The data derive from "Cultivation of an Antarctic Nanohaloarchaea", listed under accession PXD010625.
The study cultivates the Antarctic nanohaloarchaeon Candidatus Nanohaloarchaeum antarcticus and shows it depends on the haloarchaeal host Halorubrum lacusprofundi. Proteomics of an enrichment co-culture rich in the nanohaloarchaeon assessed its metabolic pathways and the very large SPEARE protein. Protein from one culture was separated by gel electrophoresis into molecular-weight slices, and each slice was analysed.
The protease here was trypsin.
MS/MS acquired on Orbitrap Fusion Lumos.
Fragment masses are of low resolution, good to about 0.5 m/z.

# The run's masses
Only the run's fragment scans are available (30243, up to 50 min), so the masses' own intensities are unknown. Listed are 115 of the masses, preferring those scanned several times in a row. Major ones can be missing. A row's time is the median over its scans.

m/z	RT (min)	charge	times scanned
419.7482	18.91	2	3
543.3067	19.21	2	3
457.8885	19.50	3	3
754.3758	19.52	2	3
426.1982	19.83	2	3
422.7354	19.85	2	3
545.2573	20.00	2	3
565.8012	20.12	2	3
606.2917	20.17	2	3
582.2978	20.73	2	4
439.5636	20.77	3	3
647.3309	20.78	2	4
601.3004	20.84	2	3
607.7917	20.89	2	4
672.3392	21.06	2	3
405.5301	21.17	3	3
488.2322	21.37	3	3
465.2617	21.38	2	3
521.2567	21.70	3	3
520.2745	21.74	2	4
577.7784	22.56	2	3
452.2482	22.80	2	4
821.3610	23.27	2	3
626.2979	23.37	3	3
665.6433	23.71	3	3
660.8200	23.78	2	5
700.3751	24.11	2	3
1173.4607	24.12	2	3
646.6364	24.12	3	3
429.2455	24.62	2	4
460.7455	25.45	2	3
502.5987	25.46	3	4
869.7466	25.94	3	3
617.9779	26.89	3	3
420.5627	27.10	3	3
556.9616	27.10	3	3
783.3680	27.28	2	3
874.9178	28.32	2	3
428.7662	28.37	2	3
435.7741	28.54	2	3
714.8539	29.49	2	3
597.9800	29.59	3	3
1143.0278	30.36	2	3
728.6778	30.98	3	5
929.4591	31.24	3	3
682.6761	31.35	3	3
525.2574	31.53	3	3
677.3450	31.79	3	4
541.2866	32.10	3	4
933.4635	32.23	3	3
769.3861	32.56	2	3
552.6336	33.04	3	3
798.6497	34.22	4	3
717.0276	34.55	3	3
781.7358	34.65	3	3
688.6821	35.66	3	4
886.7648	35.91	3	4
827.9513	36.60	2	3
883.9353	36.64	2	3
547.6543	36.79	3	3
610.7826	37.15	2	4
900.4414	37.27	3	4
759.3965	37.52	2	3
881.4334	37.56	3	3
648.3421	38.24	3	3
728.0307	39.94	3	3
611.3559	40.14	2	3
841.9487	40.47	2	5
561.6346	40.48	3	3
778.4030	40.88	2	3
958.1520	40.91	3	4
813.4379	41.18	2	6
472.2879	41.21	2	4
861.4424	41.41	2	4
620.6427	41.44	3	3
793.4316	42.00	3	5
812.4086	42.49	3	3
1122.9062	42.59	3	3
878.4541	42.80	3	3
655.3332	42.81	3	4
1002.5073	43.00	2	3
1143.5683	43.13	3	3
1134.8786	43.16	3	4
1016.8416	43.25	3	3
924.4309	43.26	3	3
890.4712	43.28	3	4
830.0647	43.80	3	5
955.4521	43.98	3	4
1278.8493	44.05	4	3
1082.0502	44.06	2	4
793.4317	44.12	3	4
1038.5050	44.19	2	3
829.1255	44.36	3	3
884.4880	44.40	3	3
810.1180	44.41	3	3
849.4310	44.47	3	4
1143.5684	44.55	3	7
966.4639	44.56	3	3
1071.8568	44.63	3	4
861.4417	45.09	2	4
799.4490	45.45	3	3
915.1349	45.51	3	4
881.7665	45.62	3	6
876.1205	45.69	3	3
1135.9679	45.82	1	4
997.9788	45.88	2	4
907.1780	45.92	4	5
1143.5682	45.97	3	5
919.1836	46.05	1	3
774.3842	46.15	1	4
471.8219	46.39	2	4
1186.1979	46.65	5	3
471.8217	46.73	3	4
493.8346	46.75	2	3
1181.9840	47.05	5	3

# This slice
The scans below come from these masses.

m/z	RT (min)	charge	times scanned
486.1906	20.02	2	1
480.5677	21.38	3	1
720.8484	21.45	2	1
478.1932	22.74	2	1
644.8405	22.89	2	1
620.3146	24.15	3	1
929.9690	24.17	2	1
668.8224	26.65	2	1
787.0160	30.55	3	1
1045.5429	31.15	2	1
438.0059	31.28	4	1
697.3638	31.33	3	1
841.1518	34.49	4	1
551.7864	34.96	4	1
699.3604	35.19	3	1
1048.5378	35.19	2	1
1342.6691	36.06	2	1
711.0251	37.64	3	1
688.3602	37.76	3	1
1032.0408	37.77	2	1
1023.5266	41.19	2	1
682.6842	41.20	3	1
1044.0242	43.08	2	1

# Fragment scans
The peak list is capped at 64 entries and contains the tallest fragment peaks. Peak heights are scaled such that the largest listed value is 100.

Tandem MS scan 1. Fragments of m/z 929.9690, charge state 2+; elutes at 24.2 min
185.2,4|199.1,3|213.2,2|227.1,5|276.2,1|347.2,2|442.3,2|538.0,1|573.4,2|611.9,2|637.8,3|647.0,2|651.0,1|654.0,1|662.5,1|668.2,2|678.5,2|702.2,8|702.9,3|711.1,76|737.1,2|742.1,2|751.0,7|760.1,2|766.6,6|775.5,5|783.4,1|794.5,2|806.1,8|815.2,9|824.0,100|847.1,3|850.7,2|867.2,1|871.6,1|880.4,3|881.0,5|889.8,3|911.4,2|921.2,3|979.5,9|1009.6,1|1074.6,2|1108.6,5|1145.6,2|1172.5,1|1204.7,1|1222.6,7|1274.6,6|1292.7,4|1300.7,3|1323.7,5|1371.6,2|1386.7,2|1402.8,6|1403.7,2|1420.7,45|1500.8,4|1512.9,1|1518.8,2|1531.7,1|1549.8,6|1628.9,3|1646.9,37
Peaks accounted for: a2 = 185.2, b2 = 213.2, y2 = 276.2, y3 = 347.2, y10 2+ = 611.9, y12 2+ = 711.1, y13 2+ = 775.5, y6 = 794.5, y14-H2O 2+ = 815.2, y14 2+ = 824.0, p-H2O 2+ = 921.2, y8 = 979.5, y9 = 1108.6, y10 = 1222.6, y11 = 1323.7, y12-H2O = 1402.8, y12 = 1420.7, y13 = 1549.8, y14-H2O = 1628.9, y14 = 1646.9
Interpretation: VIPEPTNEGQRYQAEK
Reliability: 0.99
Lower-ranked matches: none in contention

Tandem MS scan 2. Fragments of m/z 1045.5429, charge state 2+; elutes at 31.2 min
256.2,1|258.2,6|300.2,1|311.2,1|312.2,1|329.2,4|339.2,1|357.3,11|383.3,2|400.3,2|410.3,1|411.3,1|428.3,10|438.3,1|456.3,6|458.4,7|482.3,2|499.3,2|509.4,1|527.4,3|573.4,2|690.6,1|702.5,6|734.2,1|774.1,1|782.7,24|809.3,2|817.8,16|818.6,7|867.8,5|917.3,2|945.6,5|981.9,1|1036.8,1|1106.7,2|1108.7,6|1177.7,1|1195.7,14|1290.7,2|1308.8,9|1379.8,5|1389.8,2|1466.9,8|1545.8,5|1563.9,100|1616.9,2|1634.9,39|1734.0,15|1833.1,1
Peaks accounted for: b3 = 258.2, a4 = 329.2, b4-H2O = 339.2, b4 = 357.3, a5 = 428.3, b5-H2O = 438.3, b5 = 456.3, y4 = 458.4, a6 = 499.3, b6-H2O = 509.4, b6 = 527.4, y5 = 573.4, y6 = 702.5, y14 2+ = 782.7, y15 2+ = 817.8, y16 2+ = 867.8, y8 = 945.6, y9 = 1108.7, y10-H2O = 1177.7, y10 = 1195.7, y11-H2O = 1290.7, y11 = 1308.8, y12 = 1379.8, y13 = 1466.9, y14-H2O = 1545.8, y14 = 1563.9, y15-H2O = 1616.9, y15 = 1634.9, y16 = 1734.0
Interpretation: GAEVVAPSALSYKDEDLAVR
Reliability: 0.99
Lower-ranked matches: none in contention

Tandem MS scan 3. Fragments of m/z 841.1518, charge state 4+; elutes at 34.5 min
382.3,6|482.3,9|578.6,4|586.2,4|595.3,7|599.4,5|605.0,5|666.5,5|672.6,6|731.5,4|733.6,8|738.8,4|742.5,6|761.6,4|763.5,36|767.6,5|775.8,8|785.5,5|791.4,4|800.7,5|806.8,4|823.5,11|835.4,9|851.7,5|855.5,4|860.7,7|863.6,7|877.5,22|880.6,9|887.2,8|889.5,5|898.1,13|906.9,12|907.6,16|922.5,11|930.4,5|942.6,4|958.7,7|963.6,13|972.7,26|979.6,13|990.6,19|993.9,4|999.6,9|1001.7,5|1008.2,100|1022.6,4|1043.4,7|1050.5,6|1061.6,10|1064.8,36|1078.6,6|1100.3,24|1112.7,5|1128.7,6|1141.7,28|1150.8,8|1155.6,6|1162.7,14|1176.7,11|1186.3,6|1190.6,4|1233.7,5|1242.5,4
Peaks accounted for: y7 2+ = 382.3, y4 = 482.3, y5 = 595.3, y6 = 666.5, y7 = 763.5, b7 = 823.5, b14 2+ = 863.6, y8 = 877.5, b15-H2O 2+ = 898.1, b15 2+ = 906.9, b16-H2O 2+ = 963.6, b16 2+ = 972.7, b27 3+ = 979.6, y9 = 990.6, b17 2+ = 1008.2, y10 = 1061.6, b18 2+ = 1064.8, b19 2+ = 1100.3, b20-H2O 2+ = 1141.7, b20 2+ = 1150.8, y11 = 1162.7, b21 2+ = 1186.3, y12 = 1233.7
Interpretation: LEANEEHC[Carbamidomethyl]ETRVEQSMALATALNPAIGYDK isolated at M+1
Reliability: 0.99
Lower-ranked matches: none in contention

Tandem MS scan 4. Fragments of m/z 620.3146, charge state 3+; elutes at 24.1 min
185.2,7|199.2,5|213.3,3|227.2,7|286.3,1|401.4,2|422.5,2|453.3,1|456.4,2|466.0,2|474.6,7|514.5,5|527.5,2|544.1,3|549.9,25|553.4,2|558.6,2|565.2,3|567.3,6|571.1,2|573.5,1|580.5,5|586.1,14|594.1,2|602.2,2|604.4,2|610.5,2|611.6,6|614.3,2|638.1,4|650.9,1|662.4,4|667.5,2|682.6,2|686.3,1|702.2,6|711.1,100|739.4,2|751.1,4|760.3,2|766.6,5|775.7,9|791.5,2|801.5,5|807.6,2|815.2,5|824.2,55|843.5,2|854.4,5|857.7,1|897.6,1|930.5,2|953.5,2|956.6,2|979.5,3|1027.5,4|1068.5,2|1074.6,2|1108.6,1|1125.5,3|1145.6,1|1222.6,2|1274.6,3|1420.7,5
Same neutral mass as scan 1, at another charge and at about the same time. Shared peaks include that scan's y8, y12 2+, y13 2+ and y14 2+.
Peaks accounted for: y14 3+ = 549.9, y5 = 638.1, y11 2+ = 662.4, y12 2+ = 711.1, b7 = 751.1, y13 2+ = 775.7, y14 2+ = 824.2, y8 = 979.5
Interpretation: VIPEPTNEGQRYQAEK
Reliability: 0.99
Lower-ranked matches: none in contention

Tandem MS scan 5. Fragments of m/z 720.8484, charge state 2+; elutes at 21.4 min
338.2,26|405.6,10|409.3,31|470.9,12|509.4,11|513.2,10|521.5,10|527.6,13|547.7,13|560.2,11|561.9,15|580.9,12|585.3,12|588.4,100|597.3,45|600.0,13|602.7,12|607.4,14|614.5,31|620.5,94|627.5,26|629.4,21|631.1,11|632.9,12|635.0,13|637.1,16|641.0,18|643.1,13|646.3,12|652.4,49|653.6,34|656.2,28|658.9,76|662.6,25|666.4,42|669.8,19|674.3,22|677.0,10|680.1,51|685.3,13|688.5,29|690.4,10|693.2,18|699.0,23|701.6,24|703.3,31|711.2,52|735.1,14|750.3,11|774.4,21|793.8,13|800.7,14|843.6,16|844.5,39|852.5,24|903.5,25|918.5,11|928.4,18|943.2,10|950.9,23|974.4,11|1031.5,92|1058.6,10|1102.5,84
Peaks accounted for: b3 = 338.2, b4 = 409.3, y6 = 588.4, y13 2+ = 620.5, b7 = 666.4, y14 2+ = 677.0, y7 = 703.3, p-H2O 2+ = 711.2, y8 = 774.4, b9 = 852.5, y9 = 903.5, y10 = 974.4, y11 = 1031.5, y12 = 1102.5
Interpretation: SLHAGAEADPATGSR isolated at M+1
Reliability: 0.99
Lower-ranked matches: none in contention

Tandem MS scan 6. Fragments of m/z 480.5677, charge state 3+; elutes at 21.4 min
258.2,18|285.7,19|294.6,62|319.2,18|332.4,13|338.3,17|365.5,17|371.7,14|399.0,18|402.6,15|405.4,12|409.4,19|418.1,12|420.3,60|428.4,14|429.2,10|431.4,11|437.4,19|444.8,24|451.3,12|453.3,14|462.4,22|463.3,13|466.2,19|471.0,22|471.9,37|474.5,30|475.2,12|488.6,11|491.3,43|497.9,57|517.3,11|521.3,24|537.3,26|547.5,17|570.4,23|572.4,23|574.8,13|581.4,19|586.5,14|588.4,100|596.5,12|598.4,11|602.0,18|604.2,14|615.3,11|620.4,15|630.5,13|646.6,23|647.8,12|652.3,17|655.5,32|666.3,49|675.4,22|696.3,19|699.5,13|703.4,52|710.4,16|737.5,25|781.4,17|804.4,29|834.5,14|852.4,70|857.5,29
Peaks accounted for: y6 2+ = 294.6, y3 = 319.2, b3 = 338.3, y4 = 420.3, b5 = 466.2, y5 = 491.3, b6 = 537.3, y6 = 588.4, y13 2+ = 620.4, b7 = 666.3, y7 = 703.4, b8 = 737.5, b9 = 852.4
Interpretation: SLHAGAEADPATGSR
Reliability: 0.99
Lower-ranked matches: none in contention

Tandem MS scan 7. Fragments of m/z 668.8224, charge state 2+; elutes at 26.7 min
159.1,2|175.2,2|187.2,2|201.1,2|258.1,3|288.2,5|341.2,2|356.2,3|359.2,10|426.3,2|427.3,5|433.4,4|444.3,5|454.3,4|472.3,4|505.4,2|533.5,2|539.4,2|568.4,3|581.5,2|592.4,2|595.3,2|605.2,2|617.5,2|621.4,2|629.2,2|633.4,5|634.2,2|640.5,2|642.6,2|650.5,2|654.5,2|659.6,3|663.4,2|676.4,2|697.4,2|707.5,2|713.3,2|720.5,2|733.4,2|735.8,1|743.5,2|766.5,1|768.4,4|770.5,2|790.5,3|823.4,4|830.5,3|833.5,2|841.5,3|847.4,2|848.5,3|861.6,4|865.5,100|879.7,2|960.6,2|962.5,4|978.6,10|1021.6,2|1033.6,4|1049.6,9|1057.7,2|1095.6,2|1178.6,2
Peaks accounted for: y1 = 175.2, b3 = 288.2, b4-H2O = 341.2, b4 = 359.2, y7 2+ = 433.4, a5 = 444.3, b5-H2O = 454.3, b5 = 472.3, y4 = 568.4, y5 = 697.4, y6 = 768.4, y7-NH3 = 848.5, y7 = 865.5, y8 = 978.6, b10 = 1033.6, y9 = 1049.6
Interpretation: TGEALPAETYER
Reliability: 0.99
Lower-ranked matches: none in contention

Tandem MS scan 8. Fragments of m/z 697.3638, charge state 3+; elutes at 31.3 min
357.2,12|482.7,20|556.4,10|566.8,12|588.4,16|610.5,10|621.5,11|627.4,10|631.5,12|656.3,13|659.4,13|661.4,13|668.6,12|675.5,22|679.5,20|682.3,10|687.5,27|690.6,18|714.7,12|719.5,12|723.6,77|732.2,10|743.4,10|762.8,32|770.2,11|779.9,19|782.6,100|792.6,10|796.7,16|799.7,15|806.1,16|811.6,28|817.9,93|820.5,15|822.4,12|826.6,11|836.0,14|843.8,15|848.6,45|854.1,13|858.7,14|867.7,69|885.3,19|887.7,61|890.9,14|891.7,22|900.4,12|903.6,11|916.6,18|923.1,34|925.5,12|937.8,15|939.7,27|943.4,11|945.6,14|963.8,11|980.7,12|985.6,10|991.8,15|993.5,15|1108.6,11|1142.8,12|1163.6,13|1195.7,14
The same neutral mass as scan 2, at another charge and at about the same time. Shared peaks include that scan's b4, y8, y9, y10, y14 2+, y15 2+ and y16 2+.
Peaks accounted for: b4 = 357.2, y12 2+ = 690.6, y14 2+ = 782.6, y15 2+ = 817.9, y16 2+ = 867.7, y8 = 945.6, y9 = 1108.6, y10 = 1195.7
Interpretation: GAEVVAPSALSYKDEDLAVR
Reliability: 0.90
Lower-ranked matches: none in contention

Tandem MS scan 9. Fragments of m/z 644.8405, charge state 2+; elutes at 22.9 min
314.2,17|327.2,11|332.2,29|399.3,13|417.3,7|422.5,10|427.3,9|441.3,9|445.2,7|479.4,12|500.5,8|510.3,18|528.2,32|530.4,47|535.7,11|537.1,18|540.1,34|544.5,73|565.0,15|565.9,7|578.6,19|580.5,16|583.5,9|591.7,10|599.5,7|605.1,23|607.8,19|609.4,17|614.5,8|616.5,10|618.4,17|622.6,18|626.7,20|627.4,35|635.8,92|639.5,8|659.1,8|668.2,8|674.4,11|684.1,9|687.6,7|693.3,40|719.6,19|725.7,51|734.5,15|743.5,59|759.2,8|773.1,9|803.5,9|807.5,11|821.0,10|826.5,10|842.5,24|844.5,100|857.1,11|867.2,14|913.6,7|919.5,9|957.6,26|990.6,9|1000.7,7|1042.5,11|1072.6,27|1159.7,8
Peaks accounted for: b3 or y3 = 332.2, a4 = 417.3, b4-H2O = 427.3, b4 = 445.2, y9 2+ = 479.4, b5-H2O = 528.2, y5 = 530.4, y10 2+ = 537.1, y11 2+ = 580.5, y6-NH3 or b6-H2O = 627.4, p-H2O 2+ = 635.8, y7 = 743.5, y8-H2O = 826.5, y8 = 844.5, y9 = 957.6, y10 = 1072.6, y11 = 1159.7
Interpretation: ESDLTVNPTKGK
Reliability: 0.99
Lower-ranked matches: none in contention

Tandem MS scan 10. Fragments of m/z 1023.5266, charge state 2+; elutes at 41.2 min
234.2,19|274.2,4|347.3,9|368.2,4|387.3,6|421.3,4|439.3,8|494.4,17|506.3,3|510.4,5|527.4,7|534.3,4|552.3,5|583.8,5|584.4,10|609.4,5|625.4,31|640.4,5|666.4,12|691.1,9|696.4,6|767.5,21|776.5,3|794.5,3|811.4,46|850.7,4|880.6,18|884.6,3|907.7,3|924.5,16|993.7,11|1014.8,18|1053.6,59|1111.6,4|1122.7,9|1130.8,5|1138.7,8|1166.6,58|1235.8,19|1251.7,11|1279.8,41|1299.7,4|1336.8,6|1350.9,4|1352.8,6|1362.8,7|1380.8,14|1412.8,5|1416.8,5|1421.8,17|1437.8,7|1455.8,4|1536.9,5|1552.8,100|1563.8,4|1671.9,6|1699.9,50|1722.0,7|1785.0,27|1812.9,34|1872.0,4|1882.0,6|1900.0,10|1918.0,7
Peaks accounted for: y2 = 234.2, y3 = 347.3, y4 = 494.4, b4 = 510.4, b9 2+ = 527.4, y5 = 609.4, b5 = 625.4, b11 2+ = 640.4, y6 = 666.4, b12 2+ = 691.1, b6 = 696.4, y7 = 767.5, b7-NH3 = 794.5, b7 = 811.4, b15 2+ = 850.7, y8 = 880.6, b8 = 924.5, y9 = 993.7, p-H2O 2+ = 1014.8, b9 = 1053.6, y10 = 1122.7, a10 = 1138.7, b10 = 1166.6, y11 = 1235.8, a11 = 1251.7, b11 = 1279.8, y12 = 1350.9, a12 = 1352.8, b12-H2O = 1362.8, b12 = 1380.8, y13 = 1421.8, b13 = 1437.8, y14 = 1536.9, b14 = 1552.8, a15 = 1671.9, b15 = 1699.9, a16 = 1785.0, b16 = 1812.9, a17 = 1872.0, b17-H2O = 1882.0, b17 = 1900.0, y17-NH3 = 1918.0
Interpretation: [Gln->pyro-Glu]-QRLEDADIEILTGDFISK
Reliability: 0.99
Lower-ranked matches: none in contention

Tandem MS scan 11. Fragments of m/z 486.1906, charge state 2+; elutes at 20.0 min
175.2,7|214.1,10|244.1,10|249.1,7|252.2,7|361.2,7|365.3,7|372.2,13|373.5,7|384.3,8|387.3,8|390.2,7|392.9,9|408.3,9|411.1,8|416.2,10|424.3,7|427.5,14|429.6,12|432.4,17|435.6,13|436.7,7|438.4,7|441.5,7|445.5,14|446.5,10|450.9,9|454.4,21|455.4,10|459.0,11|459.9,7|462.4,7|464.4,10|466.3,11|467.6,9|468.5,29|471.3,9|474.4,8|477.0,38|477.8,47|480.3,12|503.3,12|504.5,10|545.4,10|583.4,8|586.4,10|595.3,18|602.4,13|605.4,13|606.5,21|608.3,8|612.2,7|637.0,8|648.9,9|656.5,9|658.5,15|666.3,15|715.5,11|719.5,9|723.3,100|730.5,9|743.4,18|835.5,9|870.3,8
Peaks accounted for: y1 = 175.2, b2 = 249.1, y3 = 466.3, p-H2O 2+ = 477.0, y4 = 595.3, y5 = 666.3, y6 = 723.3, y7 = 870.3
Interpretation: TM[Oxidation]GAEMC[Carbamidomethyl]R
Reliability: 0.99
Lower-ranked matches: none in contention

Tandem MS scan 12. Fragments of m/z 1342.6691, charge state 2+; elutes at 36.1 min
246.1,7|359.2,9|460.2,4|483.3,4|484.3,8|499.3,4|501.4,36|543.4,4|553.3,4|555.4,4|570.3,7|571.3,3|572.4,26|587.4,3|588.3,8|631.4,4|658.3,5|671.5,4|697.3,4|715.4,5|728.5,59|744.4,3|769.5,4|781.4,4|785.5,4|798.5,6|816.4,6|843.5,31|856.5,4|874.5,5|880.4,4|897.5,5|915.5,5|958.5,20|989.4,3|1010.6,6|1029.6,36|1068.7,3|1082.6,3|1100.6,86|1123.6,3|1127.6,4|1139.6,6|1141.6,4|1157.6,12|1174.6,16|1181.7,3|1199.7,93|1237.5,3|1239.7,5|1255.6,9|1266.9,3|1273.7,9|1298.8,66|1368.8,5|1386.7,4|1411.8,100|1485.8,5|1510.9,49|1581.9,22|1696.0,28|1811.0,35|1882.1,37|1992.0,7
Peaks accounted for: b2 = 246.1, b3 = 359.2, b4 = 460.2, y4-H2O = 483.3, y4-NH3 = 484.3, b5-H2O = 499.3, y4 = 501.4, y5-NH3 = 555.4, b6-H2O = 570.3, y5 = 572.4, b6 = 588.3, b7-NH3 = 658.3, y6 = 671.5, y7 = 728.5, b8-H2O = 785.5, y8 = 843.5, b9-H2O = 856.5, b9 = 874.5, y9 = 958.5, b10 = 989.4, y10 = 1029.6, y11-H2O = 1082.6, y11 = 1100.6, b12-NH3 = 1157.6, b12 = 1174.6, y12-H2O = 1181.7, y12 = 1199.7, b13-H2O = 1255.6, b13 = 1273.7, y13 = 1298.8, b14-H2O = 1368.8, b14 = 1386.7, y14 = 1411.8, b15 = 1485.8, y15 = 1510.9, y16 = 1581.9, y17 = 1696.0, y18 = 1811.0, y19 = 1882.1, y20-H2O = 1992.0
Interpretation: NMITGASQADNAVLVVAADDGVAPQTR
Reliability: 0.99
Lower-ranked matches: none in contention

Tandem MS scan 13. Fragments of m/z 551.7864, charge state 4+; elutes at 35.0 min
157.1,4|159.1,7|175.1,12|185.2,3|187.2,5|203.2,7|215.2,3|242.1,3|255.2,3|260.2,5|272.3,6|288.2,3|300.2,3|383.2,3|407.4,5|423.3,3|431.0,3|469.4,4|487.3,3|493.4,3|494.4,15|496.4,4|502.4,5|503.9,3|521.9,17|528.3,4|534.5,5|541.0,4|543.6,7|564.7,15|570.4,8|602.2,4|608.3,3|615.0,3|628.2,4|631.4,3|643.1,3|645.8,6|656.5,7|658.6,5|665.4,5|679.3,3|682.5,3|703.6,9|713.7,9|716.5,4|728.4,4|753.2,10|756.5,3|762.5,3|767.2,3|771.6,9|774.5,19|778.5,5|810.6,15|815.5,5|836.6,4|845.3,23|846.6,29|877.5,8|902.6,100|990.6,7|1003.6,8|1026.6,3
Peaks accounted for: immonium W = 159.1, y1 = 175.1, a2 = 187.2, b2 = 215.2, b3-H2O = 383.2, y4 = 528.3, y9 2+ or y14 3+ = 564.7, y5 = 665.4, y11 2+ = 703.6, b12 2+ = 713.7, y12 2+ = 753.2, a7 = 771.6, y6 = 778.5, y13 2+ = 810.6, y7 = 877.5, y15 2+ = 902.6, y8 = 990.6
Interpretation: LTWIADVDYHLVLHESHR
Reliability: 0.99
Lower-ranked matches: none in contention

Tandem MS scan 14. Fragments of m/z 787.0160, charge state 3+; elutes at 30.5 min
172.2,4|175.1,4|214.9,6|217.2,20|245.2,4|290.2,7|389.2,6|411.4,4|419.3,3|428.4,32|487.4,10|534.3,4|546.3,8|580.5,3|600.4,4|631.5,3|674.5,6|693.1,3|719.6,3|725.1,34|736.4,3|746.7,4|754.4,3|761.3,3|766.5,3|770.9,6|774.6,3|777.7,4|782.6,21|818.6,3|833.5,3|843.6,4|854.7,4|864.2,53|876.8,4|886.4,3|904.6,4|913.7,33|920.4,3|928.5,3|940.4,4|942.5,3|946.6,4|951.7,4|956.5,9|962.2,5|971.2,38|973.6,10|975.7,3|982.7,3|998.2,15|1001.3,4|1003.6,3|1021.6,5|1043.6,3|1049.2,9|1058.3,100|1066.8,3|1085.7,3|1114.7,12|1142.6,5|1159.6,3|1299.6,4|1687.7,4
Peaks accounted for: y1 = 175.1, y3 2+ = 214.9, a2 = 217.2, b2 = 245.2, y3-NH3 = 411.4, y3 = 428.4, y8 2+ = 487.4, y10 2+ = 580.5, y5 = 600.4, a6 = 754.4, b6 = 782.6, y16 2+ = 920.4, y8-NH3 = 956.5, y8 = 973.6, b8 = 998.2, y18-H2O 2+ = 1049.2, y18 2+ = 1058.3, y19 2+ = 1114.7, y10-NH3 = 1142.6, y10 = 1159.6
Interpretation: MIC[Carbamidomethyl]DVYDTTTGEPFEGDPRR
Reliability: 0.99
Lower-ranked matches: none in contention

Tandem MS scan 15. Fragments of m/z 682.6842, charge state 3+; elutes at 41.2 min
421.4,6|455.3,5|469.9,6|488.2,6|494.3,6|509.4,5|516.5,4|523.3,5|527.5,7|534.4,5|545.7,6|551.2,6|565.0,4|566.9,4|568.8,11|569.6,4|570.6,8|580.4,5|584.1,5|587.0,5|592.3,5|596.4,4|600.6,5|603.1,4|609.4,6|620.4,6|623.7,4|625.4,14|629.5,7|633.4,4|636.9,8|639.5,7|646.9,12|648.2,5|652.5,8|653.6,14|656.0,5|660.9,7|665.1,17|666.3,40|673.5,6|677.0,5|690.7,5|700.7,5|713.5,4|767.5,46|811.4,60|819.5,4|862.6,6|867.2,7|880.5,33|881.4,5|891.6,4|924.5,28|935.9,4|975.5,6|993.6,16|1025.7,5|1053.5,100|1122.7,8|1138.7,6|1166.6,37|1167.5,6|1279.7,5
Same neutral mass as scan 10, in a different charge state and at about the same time. The peaks in common include scan 10's b10, b11, y4, y6, y7, y8, y9 and y10.
Peaks accounted for: y4 = 494.3, b9 2+ = 527.5, y5-NH3 = 592.3, b5 = 625.4, y6 = 666.3, y7 = 767.5, b7 = 811.4, y8 = 880.5, y8 M+1 = 881.4, b8 = 924.5, y9 = 993.6, b9 = 1053.5, y10 = 1122.7, b10 = 1166.6, b10 M+1 = 1167.5, b11 = 1279.7
Interpretation: [Gln->pyro-Glu]-QRLEDADIEILTGDFISK
Reliability: 0.99
Lower-ranked matches: none in contention

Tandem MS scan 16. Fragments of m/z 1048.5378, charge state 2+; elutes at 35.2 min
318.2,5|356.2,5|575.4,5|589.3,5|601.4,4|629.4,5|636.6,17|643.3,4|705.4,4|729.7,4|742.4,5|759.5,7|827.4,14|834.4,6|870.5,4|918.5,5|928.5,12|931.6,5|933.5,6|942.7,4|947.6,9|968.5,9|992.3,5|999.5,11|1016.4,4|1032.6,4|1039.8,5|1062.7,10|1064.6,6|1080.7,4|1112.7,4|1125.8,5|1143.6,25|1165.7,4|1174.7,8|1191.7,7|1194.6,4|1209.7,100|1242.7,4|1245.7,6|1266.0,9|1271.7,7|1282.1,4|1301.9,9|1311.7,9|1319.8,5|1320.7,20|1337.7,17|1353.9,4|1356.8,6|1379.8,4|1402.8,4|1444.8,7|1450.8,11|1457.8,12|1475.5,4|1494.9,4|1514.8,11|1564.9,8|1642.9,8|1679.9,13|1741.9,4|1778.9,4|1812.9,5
Peaks accounted for: b3 = 318.2, b6-NH3 = 629.4, b7-NH3 = 742.4, b7 = 759.5, y7 = 827.4, b8-NH3 = 870.5, y8 = 928.5, y9 = 999.5, p-H2O 2+ = 1039.8, b10-NH3 = 1080.7, y10 = 1112.7, y11-H2O = 1191.7, y11 = 1209.7, y12-H2O = 1319.8, y12-NH3 = 1320.7, y12 = 1337.7, y13 = 1450.8, a14 = 1494.9, y14 = 1564.9, y15 = 1679.9, y16 = 1778.9
Interpretation: AVFVDNLQPIATPRPVDDE
Reliability: 0.99
Lower-ranked matches: none in contention

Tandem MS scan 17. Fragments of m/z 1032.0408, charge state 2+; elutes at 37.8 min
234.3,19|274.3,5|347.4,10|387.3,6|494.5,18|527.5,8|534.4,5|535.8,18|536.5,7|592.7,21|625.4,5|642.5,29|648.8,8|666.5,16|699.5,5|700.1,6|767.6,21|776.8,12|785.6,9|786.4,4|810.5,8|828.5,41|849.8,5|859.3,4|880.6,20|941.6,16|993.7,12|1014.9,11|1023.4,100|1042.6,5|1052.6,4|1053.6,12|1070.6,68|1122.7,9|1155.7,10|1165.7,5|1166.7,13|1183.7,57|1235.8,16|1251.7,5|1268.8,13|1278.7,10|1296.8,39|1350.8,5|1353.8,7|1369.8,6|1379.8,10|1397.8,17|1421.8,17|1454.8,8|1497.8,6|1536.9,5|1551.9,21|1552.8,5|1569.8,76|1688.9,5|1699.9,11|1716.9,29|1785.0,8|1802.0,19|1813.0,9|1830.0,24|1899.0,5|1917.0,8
Against scan 10, the neutral mass is about 17.03 Da heavier. The peaks in common include that scan's y7, y8, y9, y10, y11, y12, y13 and y14. Moved by the same mass: that scan's b4 to 527.5, b5 to 642.5, b7 to 828.5, b8 to 941.6, b9 to 1070.6.
Peaks accounted for: y2 = 234.3, y3 = 347.4, y4 = 494.5, b4 = 527.5, b9 2+ = 535.8, b10 2+ = 592.7, b5-NH3 = 625.4, b5 = 642.5, y6 = 666.5, b12 2+ = 699.5, y7 = 767.6, b14 2+ = 785.6, b7-H2O = 810.5, b7 = 828.5, y8 = 880.6, b8 = 941.6, y9 = 993.7, p-H2O 2+ = 1023.4, a9 = 1042.6, b9-H2O = 1052.6, b9-NH3 = 1053.6, b9 = 1070.6, y10 = 1122.7, a10 = 1155.7, b10-H2O = 1165.7, b10-NH3 = 1166.7, b10 = 1183.7, y11 = 1235.8, a11 = 1268.8, b11-H2O = 1278.7, b11 = 1296.8, y12 = 1350.8, a12 = 1369.8, b12-H2O = 1379.8, b12 = 1397.8, y13 = 1421.8, b13 = 1454.8, y14 = 1536.9, b14-H2O = 1551.9, b14 = 1569.8, b15-NH3 = 1699.9, b15 = 1716.9, b16-NH3 = 1813.0, b16 = 1830.0, b17-H2O = 1899.0, b17 = 1917.0
Interpretation: QRLEDADIEILTGDFISK
Reliability: 0.99
Lower-ranked matches: none in contention

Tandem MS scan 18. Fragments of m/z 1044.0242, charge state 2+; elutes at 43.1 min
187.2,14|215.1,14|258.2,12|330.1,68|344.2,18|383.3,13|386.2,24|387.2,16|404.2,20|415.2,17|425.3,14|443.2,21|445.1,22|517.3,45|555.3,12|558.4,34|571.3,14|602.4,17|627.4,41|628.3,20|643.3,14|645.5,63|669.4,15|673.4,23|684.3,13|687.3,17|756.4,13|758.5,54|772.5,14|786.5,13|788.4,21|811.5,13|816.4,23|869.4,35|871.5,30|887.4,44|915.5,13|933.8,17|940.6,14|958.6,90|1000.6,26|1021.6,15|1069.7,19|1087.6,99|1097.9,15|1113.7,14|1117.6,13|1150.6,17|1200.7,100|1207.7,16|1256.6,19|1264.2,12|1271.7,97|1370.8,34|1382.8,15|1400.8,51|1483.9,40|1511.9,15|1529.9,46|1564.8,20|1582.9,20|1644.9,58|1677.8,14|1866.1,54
Peaks accounted for: nothing assigned
Interpretation: no peptide assigned

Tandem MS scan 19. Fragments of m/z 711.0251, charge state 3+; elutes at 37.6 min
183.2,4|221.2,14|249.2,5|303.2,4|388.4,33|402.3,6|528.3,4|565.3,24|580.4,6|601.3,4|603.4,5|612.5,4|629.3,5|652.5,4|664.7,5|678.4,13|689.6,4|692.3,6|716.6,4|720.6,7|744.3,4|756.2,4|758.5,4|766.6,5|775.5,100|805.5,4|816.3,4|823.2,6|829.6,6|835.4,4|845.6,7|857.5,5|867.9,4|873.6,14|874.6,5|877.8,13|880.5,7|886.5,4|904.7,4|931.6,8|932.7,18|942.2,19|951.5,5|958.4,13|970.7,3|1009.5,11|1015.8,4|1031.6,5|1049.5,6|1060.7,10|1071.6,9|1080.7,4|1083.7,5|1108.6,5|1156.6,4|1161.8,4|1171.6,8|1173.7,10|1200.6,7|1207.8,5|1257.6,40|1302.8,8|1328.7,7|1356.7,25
Peaks accounted for: a2 = 221.2, b2 = 249.2, y2 = 303.2, y6 2+ = 388.4, y3 = 402.3, y4 = 565.3, b11 2+ = 629.3, y5 = 678.4, b6 = 692.3, y12 2+ = 720.6, y6-NH3 = 758.5, y6 = 775.5, y7-NH3 = 857.5, y15 2+ = 877.8, y8 = 931.6, y16 2+ = 942.2, b8 = 958.4, y17 2+ = 1015.8, y9 = 1060.7, b9 = 1071.6, y10-NH3 = 1156.6, y10 = 1173.7, b10 = 1200.6, b11 = 1257.6, y11 = 1302.8, b12 = 1356.7
Interpretation: TFEGWAHELEGVPLYVQR
Reliability: 0.99
Lower-ranked matches: none in contention

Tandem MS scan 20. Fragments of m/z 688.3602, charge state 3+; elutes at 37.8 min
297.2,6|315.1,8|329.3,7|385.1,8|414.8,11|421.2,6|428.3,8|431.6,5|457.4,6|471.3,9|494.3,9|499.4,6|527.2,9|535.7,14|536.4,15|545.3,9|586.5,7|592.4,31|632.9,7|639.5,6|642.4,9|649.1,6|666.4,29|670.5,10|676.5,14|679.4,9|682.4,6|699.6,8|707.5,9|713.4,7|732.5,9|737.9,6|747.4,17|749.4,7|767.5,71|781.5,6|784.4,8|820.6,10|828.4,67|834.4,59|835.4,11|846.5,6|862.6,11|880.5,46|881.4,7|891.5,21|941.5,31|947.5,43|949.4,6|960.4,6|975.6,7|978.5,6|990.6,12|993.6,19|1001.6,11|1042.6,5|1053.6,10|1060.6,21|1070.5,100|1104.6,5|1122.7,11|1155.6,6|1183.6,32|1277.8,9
Same neutral mass as scan 17, at another charge and at about the same time. Recurring here: scan 17's b10 2+, b12 2+, y4, y6, y7, y8, y9 and y10.
Peaks accounted for: y3-H2O = 329.3, b7 2+ = 414.8, b8 2+ = 471.3, y4 = 494.3, a4 = 499.4, b9 2+ = 535.7, b10 2+ = 592.4, b5 = 642.4, b11 2+ = 649.1, y6 = 666.4, b12 2+ = 699.6, b6 = 713.4, y7-H2O = 749.4, y7 = 767.5, b7 = 828.4, y8-H2O = 862.6, y8 = 880.5, y8 M+1 = 881.4, b8 = 941.5, y9-H2O = 975.6, y9 = 993.6, b9-NH3 = 1053.6, b9 = 1070.5, y10-H2O = 1104.6, y10 = 1122.7, b10 = 1183.6
Interpretation: QRLEDADIEILTGDFISK
Reliability: 0.99
Lower-ranked matches: none in contention

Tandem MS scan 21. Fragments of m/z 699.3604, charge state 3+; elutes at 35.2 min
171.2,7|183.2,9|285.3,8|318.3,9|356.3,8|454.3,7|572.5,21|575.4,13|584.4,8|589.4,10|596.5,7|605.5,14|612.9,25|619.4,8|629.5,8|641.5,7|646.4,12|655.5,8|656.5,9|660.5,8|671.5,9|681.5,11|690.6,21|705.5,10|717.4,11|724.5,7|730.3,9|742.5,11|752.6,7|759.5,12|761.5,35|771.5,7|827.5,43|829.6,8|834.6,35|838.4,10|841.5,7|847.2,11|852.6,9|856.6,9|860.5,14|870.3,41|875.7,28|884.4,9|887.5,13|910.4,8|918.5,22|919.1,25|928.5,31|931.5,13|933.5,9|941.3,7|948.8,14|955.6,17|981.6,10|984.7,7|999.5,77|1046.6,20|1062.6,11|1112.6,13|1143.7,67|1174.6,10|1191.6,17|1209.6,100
Same neutral mass as scan 16, at another charge and at about the same time. Recurring here: that scan's b3, b7, y7, y8, y9, y10 and y11.
Peaks accounted for: b2 = 171.2, b3 = 318.3, y11-H2O 2+ = 596.5, y11 2+ = 605.5, b6 = 646.4, y12-H2O 2+ = 660.5, y6 = 730.3, b7-NH3 = 742.5, b7 = 759.5, y7 = 827.5, b8 = 887.5, y8-H2O = 910.4, y8 = 928.5, b9 = 984.7, y9 = 999.5, y10 = 1112.6, y11-H2O = 1191.6, y11 = 1209.6
Interpretation: AVFVDNLQPIATPRPVDDE
Reliability: 0.99
Lower-ranked matches: none in contention

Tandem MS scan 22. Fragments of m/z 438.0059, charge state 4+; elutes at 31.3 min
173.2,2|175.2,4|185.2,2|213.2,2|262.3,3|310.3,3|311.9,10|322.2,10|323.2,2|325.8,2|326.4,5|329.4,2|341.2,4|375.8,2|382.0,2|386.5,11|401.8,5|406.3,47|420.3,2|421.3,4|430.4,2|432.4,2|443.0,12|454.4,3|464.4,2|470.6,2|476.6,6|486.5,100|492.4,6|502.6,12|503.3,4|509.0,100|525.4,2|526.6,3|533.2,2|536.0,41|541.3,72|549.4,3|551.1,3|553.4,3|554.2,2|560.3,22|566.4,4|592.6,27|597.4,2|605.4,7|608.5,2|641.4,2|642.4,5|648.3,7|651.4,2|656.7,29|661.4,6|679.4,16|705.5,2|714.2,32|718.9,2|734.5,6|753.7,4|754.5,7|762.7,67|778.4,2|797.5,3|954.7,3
Peaks accounted for: y1 = 175.2, y6 2+ = 386.5, y7 2+ = 443.0, y8 2+ = 486.5, y13 3+ = 509.0, y9 2+ = 536.0, y14 3+ = 541.3, y15 3+ = 560.3, b6 = 566.4, y10 2+ = 592.6, y5-NH3 = 641.4, y11 2+ = 656.7, b7-H2O = 661.4, b7 = 679.4, y12 2+ = 714.2, y13 2+ = 762.7, b8 = 778.4
Interpretation: AGPPDKLVSLIRPTER
Reliability: 0.99
Lower-ranked matches: none in contention

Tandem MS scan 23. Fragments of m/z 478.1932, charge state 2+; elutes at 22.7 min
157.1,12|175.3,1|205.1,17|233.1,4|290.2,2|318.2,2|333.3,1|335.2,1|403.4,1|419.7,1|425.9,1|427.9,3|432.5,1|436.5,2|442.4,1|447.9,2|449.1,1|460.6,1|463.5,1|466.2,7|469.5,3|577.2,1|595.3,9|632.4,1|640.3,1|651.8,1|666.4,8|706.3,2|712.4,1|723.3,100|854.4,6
Against scan 11, the neutral mass is about 15.99 Da lighter. Shared peaks include that scan's y3, y4, y5 and y6. Shifted by that mass: that scan's b2 to 233.1, y7 to 854.4.
Peaks accounted for: y1-H2O = 157.1, a2 = 205.1, b2 = 233.1, b3 = 290.2, y2 = 335.2, y7 2+ = 427.9, y3 = 466.2, p-H2O 2+ = 469.5, y4 = 595.3, y5 = 666.4, y6-NH3 = 706.3, y6 = 723.3, y7 = 854.4
Interpretation: TMGAEMC[Carbamidomethyl]R
Reliability: 0.99
Lower-ranked matches: none in contention

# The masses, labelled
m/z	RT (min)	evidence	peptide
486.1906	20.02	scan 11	TM[Oxidation]GAEMC[Carbamidomethyl]R
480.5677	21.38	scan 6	SLHAGAEADPATGSR
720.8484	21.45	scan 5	SLHAGAEADPATGSR isolated at M+1
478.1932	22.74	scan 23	TMGAEMC[Carbamidomethyl]R
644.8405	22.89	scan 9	ESDLTVNPTKGK
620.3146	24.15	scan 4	VIPEPTNEGQRYQAEK
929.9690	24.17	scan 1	VIPEPTNEGQRYQAEK
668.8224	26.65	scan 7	TGEALPAETYER
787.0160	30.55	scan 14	MIC[Carbamidomethyl]DVYDTTTGEPFEGDPRR
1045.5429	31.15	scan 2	GAEVVAPSALSYKDEDLAVR
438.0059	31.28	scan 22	AGPPDKLVSLIRPTER
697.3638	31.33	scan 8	GAEVVAPSALSYKDEDLAVR
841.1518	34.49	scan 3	LEANEEHC[Carbamidomethyl]ETRVEQSMALATALNPAIGYDK isolated at M+1
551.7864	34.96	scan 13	LTWIADVDYHLVLHESHR
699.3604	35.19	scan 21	AVFVDNLQPIATPRPVDDE
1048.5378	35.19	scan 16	AVFVDNLQPIATPRPVDDE
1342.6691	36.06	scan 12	NMITGASQADNAVLVVAADDGVAPQTR
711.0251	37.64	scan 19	TFEGWAHELEGVPLYVQR
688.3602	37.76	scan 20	QRLEDADIEILTGDFISK
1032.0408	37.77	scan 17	QRLEDADIEILTGDFISK
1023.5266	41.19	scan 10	[Gln->pyro-Glu]-QRLEDADIEILTGDFISK
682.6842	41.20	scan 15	[Gln->pyro-Glu]-QRLEDADIEILTGDFISK
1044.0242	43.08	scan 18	unassigned